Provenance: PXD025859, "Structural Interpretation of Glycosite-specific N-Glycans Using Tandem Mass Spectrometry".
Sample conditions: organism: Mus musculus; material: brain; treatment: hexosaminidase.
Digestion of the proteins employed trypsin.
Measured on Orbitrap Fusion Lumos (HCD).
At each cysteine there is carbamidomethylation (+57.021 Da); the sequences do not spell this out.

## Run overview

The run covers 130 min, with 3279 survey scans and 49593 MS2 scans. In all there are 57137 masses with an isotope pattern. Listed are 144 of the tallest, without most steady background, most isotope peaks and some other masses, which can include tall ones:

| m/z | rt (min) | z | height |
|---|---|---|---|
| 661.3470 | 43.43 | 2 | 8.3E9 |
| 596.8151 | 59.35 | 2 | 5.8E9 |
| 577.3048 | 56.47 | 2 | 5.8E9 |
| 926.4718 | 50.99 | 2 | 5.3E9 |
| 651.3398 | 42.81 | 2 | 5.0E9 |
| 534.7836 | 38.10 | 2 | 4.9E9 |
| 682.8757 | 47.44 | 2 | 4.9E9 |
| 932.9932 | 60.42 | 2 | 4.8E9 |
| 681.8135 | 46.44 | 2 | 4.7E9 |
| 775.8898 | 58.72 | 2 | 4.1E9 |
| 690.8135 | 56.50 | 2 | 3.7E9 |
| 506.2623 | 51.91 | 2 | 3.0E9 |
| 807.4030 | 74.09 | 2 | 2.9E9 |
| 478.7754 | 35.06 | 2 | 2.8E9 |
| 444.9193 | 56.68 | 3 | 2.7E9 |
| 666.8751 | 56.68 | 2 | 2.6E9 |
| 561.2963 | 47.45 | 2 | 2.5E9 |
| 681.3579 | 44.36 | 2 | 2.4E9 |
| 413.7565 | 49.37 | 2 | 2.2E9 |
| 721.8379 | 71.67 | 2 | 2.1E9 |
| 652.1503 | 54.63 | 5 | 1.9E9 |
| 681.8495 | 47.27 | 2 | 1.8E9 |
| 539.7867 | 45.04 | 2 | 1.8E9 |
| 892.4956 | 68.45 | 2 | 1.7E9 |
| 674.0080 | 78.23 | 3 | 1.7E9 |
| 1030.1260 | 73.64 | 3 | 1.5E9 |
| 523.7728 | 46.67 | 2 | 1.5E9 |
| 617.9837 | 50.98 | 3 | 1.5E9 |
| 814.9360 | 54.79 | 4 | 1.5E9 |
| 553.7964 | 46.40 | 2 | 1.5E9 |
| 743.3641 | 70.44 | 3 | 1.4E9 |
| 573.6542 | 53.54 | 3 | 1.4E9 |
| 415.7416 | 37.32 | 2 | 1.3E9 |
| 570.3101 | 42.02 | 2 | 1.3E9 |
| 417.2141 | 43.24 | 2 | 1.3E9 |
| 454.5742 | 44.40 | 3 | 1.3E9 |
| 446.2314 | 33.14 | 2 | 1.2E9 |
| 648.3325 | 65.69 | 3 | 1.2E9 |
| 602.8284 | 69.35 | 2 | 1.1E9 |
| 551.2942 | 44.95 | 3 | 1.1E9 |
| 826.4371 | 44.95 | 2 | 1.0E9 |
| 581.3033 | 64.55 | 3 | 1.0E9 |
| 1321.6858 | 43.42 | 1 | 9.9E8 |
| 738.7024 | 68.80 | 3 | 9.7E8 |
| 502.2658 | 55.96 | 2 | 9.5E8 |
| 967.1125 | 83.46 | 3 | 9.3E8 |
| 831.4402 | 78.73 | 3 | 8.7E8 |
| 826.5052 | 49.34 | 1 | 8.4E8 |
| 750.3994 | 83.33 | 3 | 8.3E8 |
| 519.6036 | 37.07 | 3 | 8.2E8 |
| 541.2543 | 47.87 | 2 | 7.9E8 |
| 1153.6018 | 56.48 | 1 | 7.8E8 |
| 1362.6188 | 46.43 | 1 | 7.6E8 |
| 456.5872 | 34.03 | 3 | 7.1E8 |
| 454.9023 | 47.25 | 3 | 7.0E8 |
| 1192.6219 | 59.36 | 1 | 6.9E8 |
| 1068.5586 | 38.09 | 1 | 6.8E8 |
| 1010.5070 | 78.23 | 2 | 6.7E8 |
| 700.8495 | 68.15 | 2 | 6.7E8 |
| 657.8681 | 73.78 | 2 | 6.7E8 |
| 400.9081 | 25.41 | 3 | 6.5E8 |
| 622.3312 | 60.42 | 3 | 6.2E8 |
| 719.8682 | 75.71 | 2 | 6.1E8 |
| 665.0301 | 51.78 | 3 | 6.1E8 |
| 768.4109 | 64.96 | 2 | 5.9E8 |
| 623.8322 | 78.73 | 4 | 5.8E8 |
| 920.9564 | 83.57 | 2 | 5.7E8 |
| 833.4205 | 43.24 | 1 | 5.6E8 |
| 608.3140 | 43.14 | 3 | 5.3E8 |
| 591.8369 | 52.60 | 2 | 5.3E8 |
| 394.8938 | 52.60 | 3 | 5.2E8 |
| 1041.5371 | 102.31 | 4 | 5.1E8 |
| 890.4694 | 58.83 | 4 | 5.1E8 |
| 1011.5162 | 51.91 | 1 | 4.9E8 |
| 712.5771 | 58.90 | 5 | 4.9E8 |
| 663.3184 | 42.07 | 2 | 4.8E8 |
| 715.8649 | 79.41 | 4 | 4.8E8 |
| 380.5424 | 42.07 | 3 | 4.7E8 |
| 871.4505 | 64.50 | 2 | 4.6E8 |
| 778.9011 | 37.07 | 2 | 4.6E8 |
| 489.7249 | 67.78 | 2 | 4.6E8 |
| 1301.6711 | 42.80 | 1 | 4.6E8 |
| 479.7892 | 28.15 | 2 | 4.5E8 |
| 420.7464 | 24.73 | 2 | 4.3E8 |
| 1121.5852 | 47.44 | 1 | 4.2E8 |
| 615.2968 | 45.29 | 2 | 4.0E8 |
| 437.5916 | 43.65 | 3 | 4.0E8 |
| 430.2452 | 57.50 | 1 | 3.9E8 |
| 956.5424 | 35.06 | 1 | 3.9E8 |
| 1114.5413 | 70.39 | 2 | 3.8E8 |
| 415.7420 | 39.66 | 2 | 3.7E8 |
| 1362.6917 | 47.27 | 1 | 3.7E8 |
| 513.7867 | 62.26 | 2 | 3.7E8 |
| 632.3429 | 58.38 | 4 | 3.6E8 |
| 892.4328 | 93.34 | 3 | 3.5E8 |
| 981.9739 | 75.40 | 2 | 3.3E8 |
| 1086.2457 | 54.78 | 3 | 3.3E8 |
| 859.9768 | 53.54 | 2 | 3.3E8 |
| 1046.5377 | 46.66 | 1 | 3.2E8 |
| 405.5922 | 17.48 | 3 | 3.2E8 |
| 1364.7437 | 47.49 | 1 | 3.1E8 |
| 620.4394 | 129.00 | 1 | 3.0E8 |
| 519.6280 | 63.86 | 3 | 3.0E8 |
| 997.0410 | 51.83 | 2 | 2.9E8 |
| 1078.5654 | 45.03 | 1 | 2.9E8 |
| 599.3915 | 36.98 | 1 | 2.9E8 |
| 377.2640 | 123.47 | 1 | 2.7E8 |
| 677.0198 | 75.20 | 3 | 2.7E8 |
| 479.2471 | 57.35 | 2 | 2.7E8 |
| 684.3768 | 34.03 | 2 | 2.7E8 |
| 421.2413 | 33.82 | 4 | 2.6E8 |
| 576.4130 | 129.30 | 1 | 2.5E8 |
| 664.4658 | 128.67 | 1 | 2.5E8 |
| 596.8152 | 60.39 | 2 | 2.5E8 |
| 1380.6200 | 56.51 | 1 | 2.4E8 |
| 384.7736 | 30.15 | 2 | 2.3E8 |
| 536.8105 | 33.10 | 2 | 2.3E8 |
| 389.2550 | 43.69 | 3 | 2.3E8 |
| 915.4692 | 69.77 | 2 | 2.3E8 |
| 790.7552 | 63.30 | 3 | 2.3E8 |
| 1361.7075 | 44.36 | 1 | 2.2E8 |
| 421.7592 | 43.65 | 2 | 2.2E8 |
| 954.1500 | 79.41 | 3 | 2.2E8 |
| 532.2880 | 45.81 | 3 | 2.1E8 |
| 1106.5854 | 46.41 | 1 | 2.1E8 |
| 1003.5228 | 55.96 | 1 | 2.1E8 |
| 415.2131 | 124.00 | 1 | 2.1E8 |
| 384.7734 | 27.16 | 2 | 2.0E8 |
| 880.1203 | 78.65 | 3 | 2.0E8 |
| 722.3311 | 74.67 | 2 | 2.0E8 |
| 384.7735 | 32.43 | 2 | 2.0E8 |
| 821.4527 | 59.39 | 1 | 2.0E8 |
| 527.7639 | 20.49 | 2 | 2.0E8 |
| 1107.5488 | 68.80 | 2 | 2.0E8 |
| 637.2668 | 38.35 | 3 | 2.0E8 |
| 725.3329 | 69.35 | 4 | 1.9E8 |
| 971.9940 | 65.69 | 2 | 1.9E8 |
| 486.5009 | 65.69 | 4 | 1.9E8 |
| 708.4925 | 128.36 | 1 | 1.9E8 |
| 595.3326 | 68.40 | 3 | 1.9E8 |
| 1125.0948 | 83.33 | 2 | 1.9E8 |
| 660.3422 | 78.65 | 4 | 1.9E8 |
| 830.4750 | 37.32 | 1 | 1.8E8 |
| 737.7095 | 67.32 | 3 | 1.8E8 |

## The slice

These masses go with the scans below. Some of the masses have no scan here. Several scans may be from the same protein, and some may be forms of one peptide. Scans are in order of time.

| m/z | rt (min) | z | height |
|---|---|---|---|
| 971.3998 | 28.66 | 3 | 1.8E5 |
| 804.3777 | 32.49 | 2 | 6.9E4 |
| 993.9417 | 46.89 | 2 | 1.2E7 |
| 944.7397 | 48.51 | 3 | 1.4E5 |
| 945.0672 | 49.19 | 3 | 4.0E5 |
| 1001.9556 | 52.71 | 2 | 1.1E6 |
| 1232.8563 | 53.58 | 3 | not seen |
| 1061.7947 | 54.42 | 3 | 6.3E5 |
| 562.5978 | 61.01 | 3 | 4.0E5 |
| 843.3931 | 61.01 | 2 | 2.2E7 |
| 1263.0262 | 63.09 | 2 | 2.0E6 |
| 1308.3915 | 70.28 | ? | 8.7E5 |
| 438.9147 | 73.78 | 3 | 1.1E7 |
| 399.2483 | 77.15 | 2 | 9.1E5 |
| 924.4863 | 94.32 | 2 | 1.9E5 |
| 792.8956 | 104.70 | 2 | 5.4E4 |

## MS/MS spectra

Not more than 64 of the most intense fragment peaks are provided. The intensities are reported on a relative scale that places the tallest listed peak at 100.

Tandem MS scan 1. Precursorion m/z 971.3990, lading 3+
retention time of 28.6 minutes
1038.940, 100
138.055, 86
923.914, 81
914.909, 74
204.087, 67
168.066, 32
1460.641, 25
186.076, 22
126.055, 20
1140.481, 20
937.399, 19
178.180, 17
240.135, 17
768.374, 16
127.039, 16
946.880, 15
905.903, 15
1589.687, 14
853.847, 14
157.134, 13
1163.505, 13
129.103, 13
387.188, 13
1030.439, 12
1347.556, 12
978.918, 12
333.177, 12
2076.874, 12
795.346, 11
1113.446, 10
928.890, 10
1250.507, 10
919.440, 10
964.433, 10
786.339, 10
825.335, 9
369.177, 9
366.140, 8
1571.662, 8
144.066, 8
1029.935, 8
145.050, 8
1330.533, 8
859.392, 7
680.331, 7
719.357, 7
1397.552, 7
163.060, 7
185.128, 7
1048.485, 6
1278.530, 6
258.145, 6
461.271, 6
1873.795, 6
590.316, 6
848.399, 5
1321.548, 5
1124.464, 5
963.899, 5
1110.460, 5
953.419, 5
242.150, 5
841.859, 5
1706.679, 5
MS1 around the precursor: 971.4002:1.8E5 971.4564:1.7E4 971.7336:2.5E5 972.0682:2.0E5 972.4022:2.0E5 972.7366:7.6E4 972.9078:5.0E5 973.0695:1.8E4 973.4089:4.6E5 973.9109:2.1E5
Candidate: KTVCDAGTCHN(+0.98)GGTCVHEWDGFSCR, 0.30; else GGGHGRGSQCGSTTLSYTCYCCGESGR, 0.15
Assigned peaks (first sequence):
928.890  b_17^2
825.335  y_14-H2O^2
1113.446  b_10-NH3

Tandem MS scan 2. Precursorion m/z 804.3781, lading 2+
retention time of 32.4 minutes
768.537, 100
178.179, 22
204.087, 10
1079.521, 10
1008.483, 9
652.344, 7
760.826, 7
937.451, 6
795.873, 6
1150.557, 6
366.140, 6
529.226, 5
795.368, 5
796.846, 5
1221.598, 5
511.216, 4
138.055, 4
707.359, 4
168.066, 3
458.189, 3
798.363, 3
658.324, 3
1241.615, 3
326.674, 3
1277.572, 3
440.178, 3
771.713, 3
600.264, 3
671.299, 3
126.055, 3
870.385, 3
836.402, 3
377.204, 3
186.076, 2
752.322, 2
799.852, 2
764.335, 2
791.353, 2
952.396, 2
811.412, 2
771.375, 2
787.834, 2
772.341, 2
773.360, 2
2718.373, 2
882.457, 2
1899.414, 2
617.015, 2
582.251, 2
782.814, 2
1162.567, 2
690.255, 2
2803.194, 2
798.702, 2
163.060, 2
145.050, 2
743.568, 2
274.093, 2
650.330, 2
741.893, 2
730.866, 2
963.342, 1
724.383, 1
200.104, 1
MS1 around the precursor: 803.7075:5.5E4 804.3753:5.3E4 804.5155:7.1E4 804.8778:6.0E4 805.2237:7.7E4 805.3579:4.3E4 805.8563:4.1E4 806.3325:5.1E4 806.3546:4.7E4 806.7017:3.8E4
Candidate: EEGAAAAATEGTTATEK, 0.99
Assigned peaks:
377.204  y_3
650.330  y_6
707.359  y_7
836.402  y_8
937.451  y_9
1008.483  y_10
1079.521  y_11
1150.557  y_12
1221.598  y_13
458.189  b_5
529.226  b_6
600.264  b_7
671.299  b_8
772.341  b_9
440.178  b_5-H2O
511.216  b_6-H2O
582.251  b_7-H2O
795.368  precursor-H2O^2
200.104  int GAA
795.873  precursor-H2O^2 13C

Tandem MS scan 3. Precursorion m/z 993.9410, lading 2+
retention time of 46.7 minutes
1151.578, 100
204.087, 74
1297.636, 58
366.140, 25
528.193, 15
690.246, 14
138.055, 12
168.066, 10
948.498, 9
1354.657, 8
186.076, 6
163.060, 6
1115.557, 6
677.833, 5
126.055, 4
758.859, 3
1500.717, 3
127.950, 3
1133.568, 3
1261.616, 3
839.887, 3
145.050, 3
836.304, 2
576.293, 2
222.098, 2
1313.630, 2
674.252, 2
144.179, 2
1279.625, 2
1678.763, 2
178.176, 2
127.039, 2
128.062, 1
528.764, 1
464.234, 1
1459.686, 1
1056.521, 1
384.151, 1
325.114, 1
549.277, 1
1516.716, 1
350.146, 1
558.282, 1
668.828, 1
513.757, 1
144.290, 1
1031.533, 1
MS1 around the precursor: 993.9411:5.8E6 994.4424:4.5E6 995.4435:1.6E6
Candidate: no confident match

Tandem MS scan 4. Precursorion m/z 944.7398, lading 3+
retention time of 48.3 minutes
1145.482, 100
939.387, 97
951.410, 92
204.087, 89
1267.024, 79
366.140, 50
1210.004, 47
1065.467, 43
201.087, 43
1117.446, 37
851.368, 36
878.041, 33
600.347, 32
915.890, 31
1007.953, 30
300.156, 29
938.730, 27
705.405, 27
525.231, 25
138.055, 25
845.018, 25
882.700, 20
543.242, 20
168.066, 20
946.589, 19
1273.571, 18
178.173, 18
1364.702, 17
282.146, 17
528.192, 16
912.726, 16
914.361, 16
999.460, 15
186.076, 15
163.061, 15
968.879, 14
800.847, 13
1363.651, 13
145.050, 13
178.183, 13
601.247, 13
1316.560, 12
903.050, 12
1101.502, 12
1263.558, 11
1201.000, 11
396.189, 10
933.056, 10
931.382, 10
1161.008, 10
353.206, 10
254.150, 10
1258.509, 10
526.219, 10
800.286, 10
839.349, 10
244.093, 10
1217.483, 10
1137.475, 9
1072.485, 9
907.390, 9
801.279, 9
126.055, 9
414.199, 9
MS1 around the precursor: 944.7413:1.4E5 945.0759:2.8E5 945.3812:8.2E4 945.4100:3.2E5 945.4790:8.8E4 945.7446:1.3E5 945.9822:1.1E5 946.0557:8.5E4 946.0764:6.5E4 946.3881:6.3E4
Candidate: EAVNECDIAETCTGDSSQCPPNLHK, 0.90
Assigned peaks:
705.405  y_6
353.206  y_6^2
800.847  y_14^2
851.368  y_15^2
915.890  y_16^2
951.410  y_17^2
1007.953  y_18^2
1065.467  y_19^2
1145.482  y_20^2
1210.004  y_21^2
1267.024  y_22^2
845.018  y_22^3
1316.560  y_23^2
878.041  y_23^3
201.087  b_2
300.156  b_3
414.199  b_4
543.242  b_5
931.382  b_8
1201.000  y_21-H2O^2
1258.509  y_22-NH3^2
282.146  b_3-H2O
396.189  b_4-H2O
525.231  b_5-H2O
526.219  b_5-NH3
800.286  b_7-H2O
801.279  b_7-NH3
914.361  b_8-NH3
938.730  precursor-H2O^3
244.093  int NE

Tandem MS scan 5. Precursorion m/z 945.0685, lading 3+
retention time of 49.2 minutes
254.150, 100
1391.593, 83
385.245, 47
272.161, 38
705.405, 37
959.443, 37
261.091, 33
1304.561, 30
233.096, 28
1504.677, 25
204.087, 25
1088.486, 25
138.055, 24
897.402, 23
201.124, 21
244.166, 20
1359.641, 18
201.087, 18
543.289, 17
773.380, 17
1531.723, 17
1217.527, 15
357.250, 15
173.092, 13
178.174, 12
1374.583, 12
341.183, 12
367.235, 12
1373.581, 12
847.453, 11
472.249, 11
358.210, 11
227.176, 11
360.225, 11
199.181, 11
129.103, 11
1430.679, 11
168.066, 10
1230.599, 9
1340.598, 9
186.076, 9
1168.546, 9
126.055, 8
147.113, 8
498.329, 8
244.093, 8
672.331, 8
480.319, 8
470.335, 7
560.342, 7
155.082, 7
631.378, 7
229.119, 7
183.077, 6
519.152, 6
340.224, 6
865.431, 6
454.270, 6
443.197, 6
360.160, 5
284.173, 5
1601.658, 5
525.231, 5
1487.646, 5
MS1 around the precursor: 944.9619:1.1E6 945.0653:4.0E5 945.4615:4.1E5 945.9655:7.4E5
Candidate: EAVNECDIAETCTGDSSQ(+0.98)CPPNLHK, 0.85
Assigned peaks:
147.113  y_1
284.173  y_2
705.405  y_6
865.431  y_7
1168.546  y_10
1340.598  y_12
1601.658  y_14
201.087  b_2
129.103  y_1-H2O
183.077  b_2-H2O
525.231  b_5-H2O
173.092  a_2
272.161  a_3

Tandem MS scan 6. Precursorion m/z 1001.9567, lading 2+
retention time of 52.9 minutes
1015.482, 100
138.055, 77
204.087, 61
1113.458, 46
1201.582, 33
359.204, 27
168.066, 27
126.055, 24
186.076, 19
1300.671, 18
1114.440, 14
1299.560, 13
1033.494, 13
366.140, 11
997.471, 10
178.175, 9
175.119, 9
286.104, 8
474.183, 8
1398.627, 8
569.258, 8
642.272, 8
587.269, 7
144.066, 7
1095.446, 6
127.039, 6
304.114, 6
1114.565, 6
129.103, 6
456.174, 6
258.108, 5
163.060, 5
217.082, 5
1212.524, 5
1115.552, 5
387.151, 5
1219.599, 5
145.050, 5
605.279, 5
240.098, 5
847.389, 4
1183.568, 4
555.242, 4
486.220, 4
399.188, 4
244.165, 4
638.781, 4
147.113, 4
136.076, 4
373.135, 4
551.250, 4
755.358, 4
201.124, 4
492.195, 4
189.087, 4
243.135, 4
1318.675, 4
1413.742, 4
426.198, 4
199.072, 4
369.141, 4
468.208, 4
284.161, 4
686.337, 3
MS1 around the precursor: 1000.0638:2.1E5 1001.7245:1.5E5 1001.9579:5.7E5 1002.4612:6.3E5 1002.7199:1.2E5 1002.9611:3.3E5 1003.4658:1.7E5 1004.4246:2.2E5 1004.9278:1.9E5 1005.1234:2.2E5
Candidate: TSSESIVSVPASSTSGS(+79.97)PSR, 0.60; else TSSESIVSVPASSTS(+79.97)GSPSR, 0.10; else TSSESIVSVPASS(+79.97)TSGSPSR, 0.10
Assigned peaks (first sequence):
175.119  y_1
359.204  y_3
1113.458  y_11
1212.524  y_12
1299.560  y_13
1398.627  y_14
189.087  b_2
492.195  b_5
605.279  b_6
847.389  y_9-H3PO4
1015.482  y_11-H3PO4
1095.446  y_11-H2O
1201.582  y_13-H3PO4
1413.742  y_15-H3PO4
258.108  b_3-H2O
387.151  b_4-H2O
474.183  b_5-H2O
587.269  b_6-H2O
686.337  b_7-H2O
199.072  int SE-H2O
201.124  int SI
217.082  int SE
284.161  int SVP
286.104  int SSE-H2O
304.114  int SSE

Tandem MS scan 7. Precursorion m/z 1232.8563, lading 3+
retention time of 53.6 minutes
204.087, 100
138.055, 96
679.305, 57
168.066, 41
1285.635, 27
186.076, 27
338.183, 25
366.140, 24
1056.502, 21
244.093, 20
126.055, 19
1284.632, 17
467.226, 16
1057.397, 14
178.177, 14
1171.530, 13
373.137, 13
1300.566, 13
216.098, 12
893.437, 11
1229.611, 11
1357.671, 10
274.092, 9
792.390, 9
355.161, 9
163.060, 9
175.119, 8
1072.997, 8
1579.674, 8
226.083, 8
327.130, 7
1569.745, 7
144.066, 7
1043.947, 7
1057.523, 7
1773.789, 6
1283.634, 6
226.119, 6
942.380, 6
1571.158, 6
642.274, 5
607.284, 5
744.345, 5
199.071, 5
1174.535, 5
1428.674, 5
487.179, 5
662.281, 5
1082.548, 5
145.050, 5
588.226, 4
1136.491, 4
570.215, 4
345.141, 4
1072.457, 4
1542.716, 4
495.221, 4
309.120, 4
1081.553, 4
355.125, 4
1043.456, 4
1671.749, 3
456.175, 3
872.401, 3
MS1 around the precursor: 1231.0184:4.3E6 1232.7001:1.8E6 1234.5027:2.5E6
Candidate: NLTSCPDGAPFIQHGPDYR with an N-glycan of about 1550 Da, composition not settled, taking the precursor as the M+2 isotope peak, 0.90
Assigned peaks:
175.119  y_1
338.183  y_2
607.284  y_5
744.345  y_6
872.401  y_7
1229.611  y_10
1357.671  y_12
1569.745  y_14
138.055  HexNAc fragment oxonium
144.066  HexNAc fragment oxonium
168.066  HexNAc-2H2O oxonium
186.076  HexNAc-H2O oxonium
204.087  HexNAc oxonium
366.140  HexHexNAc oxonium
1072.997  Y0^2
1174.535  Y1^2
226.119  int GAP
244.093  int DGA

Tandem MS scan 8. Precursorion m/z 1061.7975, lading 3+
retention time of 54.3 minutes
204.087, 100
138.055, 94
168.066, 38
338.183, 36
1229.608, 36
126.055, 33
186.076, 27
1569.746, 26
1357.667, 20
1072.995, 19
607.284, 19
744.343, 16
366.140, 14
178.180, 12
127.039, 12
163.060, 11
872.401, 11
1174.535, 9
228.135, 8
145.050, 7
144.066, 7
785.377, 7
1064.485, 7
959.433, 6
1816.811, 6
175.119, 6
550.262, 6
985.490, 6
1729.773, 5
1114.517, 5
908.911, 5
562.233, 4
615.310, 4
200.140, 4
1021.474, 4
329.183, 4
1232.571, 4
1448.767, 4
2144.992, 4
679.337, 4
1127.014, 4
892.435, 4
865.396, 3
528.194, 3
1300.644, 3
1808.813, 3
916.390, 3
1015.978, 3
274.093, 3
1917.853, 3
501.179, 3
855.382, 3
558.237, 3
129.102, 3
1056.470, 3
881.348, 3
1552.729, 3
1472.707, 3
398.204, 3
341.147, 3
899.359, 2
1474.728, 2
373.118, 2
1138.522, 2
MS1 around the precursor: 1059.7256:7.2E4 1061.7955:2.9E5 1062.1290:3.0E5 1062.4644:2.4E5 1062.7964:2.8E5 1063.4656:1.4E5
Candidate: NLTSCPDGAPFIQHGPDYR with an N-glycan of about 1038 Da, composition not settled, 0.90
Assigned peaks:
175.119  y_1
338.183  y_2
550.262  y_4
607.284  y_5
744.343  y_6
872.401  y_7
985.490  y_8
1229.608  y_10
615.310  y_10^2
1300.644  y_11
1357.667  y_12
679.337  y_12^2
1472.707  y_13
1569.746  y_14
785.377  y_14^2
1729.773  y_15
865.396  y_15^2
1816.811  y_16
908.911  y_16^2
1917.853  y_17
959.433  y_17^2
1015.978  y_18^2
228.135  b_2
329.183  b_3
916.390  b_9
855.382  y_7-NH3
1552.729  y_14-NH3
398.204  b_4-H2O
558.237  b_5-H2O
899.359  b_9-NH3
200.140  a_2
138.055  HexNAc fragment oxonium
144.066  HexNAc fragment oxonium
168.066  HexNAc-2H2O oxonium
186.076  HexNAc-H2O oxonium
204.087  HexNAc oxonium
366.140  HexHexNAc oxonium
528.194  Hex2HexNAc oxonium
1072.995  Y0^2
1174.535  Y1^2
2144.992  Y0
341.147  int PDGA
373.118  int CPD

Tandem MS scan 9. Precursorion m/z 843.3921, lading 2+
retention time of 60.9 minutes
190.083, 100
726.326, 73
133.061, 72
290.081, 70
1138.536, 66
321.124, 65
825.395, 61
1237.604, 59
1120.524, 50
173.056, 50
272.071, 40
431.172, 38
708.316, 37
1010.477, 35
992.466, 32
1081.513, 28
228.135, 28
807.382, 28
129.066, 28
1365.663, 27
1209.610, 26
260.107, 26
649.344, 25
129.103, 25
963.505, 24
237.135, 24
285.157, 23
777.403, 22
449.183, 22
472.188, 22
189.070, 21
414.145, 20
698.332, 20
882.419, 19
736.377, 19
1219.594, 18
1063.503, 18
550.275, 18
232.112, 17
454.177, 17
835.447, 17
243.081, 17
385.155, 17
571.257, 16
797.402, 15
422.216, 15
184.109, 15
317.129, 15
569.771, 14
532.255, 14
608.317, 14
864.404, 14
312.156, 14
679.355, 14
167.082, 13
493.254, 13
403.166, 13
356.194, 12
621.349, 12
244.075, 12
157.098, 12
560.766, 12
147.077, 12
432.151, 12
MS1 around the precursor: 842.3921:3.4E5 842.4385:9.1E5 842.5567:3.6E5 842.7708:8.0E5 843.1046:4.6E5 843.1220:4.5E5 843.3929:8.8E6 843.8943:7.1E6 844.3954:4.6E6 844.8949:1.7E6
Candidate: ECISVHVGQAGVQMGN, 0.99
Assigned peaks:
133.061  y_1
190.083  y_2
321.124  y_3
449.183  y_4
290.081  b_2
403.166  b_3
726.326  b_6
825.395  b_7
882.419  b_8
1010.477  b_9
1081.513  b_10
1138.536  b_11
569.771  b_11^2
1237.604  b_12
1365.663  b_13
173.056  y_2-NH3
431.172  y_4-H2O
272.071  b_2-H2O
385.155  b_3-H2O
472.188  b_4-H2O
571.257  b_5-H2O
708.316  b_6-H2O
807.382  b_7-H2O
864.404  b_8-H2O
992.466  b_9-H2O
1063.503  b_10-H2O
532.255  b_10-H2O^2
1120.524  b_11-H2O
560.766  b_11-H2O^2
1219.594  b_12-H2O
698.332  a_6
797.402  a_7
1209.610  a_12
129.066  int AG
129.103  int VG-CO
157.098  int VG
189.070  int MG
228.135  int VQ
232.112  int QM-CO
237.135  int VH
260.107  int QM
285.157  int VGQ
317.129  int QMG
356.194  int VGQA
422.216  int HVGQ

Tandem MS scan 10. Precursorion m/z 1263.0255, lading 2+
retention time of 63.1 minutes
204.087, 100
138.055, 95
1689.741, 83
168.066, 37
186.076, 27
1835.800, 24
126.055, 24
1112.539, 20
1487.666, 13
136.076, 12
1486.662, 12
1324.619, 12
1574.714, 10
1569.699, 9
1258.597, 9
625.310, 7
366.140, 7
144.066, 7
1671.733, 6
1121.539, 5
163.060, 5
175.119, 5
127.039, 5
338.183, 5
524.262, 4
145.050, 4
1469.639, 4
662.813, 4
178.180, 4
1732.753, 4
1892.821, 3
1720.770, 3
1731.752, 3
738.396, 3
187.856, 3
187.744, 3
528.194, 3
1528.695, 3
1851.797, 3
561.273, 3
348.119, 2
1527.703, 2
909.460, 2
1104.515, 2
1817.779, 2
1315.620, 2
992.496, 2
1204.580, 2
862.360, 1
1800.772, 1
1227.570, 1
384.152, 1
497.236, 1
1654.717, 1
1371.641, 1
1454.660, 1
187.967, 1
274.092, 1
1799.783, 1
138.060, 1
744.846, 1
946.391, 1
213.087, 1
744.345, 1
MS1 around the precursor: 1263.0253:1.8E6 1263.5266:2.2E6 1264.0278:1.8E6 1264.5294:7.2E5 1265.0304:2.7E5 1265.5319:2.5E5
Candidate: DSYPDGN(+1038.38)ITWYR, 0.90
Assigned peaks:
175.119  y_1
338.183  y_2
524.262  y_3
625.310  y_4
738.396  y_5
909.460  y_7
1121.539  y_9
561.273  y_9^2
1371.641  y_11
862.360  b_8
1104.515  y_9-NH3
348.119  b_3-H2O
138.055  HexNAc fragment oxonium
144.066  HexNAc fragment oxonium
168.066  HexNAc-2H2O oxonium
186.076  HexNAc-H2O oxonium
204.087  HexNAc oxonium
366.140  HexHexNAc oxonium
528.194  Hex2HexNAc oxonium
1486.662  Y0
1689.741  Y1
1835.800  Y1+Fuc
1892.821  Y2
213.087  int PD
384.152  int PDGN
497.236  int PDGNI
136.076  imm Y
1487.666  Y0 13C

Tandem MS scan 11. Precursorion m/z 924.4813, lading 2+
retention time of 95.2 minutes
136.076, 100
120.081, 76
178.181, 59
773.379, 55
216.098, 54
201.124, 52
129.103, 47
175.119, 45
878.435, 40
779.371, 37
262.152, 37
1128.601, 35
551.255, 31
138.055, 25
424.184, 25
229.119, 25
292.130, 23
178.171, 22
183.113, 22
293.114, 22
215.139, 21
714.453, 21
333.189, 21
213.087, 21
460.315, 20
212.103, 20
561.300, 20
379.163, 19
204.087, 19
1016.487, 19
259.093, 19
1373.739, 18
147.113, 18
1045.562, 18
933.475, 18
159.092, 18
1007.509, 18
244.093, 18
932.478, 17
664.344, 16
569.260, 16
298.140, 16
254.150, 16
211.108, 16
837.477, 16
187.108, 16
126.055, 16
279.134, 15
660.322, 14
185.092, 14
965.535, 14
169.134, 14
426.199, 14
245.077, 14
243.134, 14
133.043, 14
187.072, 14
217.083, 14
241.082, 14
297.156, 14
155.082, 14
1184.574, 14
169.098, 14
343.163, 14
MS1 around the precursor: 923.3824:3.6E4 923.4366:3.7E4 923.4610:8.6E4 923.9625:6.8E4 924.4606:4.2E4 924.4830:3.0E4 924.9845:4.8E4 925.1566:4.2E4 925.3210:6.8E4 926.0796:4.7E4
Candidate: EVSQYIYQVYDSILK, 0.85
Assigned peaks:
147.113  y_1
460.315  y_4
837.477  y_7
965.535  y_8
1128.601  y_9
229.119  b_2
129.103  y_1-H2O
211.108  b_2-H2O
298.140  b_3-H2O
426.199  b_4-H2O
201.124  a_2
379.163  int SQY
136.076  imm Y

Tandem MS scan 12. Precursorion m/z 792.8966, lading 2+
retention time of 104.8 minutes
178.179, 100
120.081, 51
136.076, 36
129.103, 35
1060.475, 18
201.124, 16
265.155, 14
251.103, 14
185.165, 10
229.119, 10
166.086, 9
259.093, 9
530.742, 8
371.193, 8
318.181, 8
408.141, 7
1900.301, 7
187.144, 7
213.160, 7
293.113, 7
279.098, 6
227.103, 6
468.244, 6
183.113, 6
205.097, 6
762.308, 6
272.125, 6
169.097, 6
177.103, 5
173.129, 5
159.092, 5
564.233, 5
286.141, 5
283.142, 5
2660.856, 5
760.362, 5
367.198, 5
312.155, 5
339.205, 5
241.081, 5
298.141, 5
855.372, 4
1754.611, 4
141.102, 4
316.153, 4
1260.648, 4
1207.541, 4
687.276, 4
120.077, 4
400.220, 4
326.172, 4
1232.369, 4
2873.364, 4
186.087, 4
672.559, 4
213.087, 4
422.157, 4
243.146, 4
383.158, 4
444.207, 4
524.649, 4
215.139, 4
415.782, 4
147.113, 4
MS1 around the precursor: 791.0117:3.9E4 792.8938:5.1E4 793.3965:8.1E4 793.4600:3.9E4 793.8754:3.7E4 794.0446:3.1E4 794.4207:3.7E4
Candidate: LSDQCTGLQGFLVF, 0.99
Assigned peaks:
166.086  y_1
265.155  y_2
201.124  b_2
316.153  b_3
444.207  b_4
762.308  b_7
1060.475  b_10
1207.541  b_11
183.113  b_2-H2O
298.141  b_3-H2O
687.276  b_6-H2O
173.129  a_2
318.181  int GFL
400.220  int TGLQ
120.081  imm F

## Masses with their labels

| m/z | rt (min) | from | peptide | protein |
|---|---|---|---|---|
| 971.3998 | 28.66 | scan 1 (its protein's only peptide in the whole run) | KTVCDAGTCHN(+0.98)GGTCVHEWDGFSCR (only a guess) | CELSR2, if the peptide is right (rests on one peptide) |
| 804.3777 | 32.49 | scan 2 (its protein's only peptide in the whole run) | EEGAAAAATEGTTATEK | Smarca1 (rests on one peptide) |
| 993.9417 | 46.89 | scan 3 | unknown | - |
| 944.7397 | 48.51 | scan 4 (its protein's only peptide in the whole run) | EAVNECDIAETCTGDSSQCPPNLHK | Adam11 (rests on one peptide) |
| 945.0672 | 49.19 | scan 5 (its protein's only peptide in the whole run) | EAVNECDIAETCTGDSSQ(+0.98)CPPNLHK | Adam11 (rests on one peptide) |
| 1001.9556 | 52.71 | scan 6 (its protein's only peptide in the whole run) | TSSESIVSVPASSTSGS(+79.97)PSR (uncertain) | Ablim2, if the peptide is right (rests on one peptide) |
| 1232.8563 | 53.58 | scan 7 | NLTSCPDGAPFIQHGPDYR, glycosylated (about 1550 Da of glycan, composition uncertain), taking the precursor as the M+2 isotope peak | Atp1b3 |
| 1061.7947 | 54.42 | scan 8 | NLTSCPDGAPFIQHGPDYR, glycosylated (about 1038 Da of glycan, composition uncertain) | Atp1b3 |
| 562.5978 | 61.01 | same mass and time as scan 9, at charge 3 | ECISVHVGQAGVQMGN | Tuba4a (or a close relative) |
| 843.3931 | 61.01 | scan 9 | ECISVHVGQAGVQMGN | Tuba4a (or a close relative) |
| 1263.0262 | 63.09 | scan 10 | DSYPDGN(+1038.38)ITWYR | Alcam |
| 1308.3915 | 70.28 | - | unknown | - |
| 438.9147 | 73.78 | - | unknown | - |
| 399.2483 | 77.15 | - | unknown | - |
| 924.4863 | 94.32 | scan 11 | EVSQYIYQVYDSILK | Ap2b1 |
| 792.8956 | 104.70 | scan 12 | LSDQCTGLQGFLVF | Tuba4a |

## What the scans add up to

- Scans 9 and 12: 2 peptides of Tubulin alpha-4A chain (Tuba4a, P68368). These scans cover residues 3-18 and 125-138 of its 448 residues. 1 of the peptides could also come from a close relative.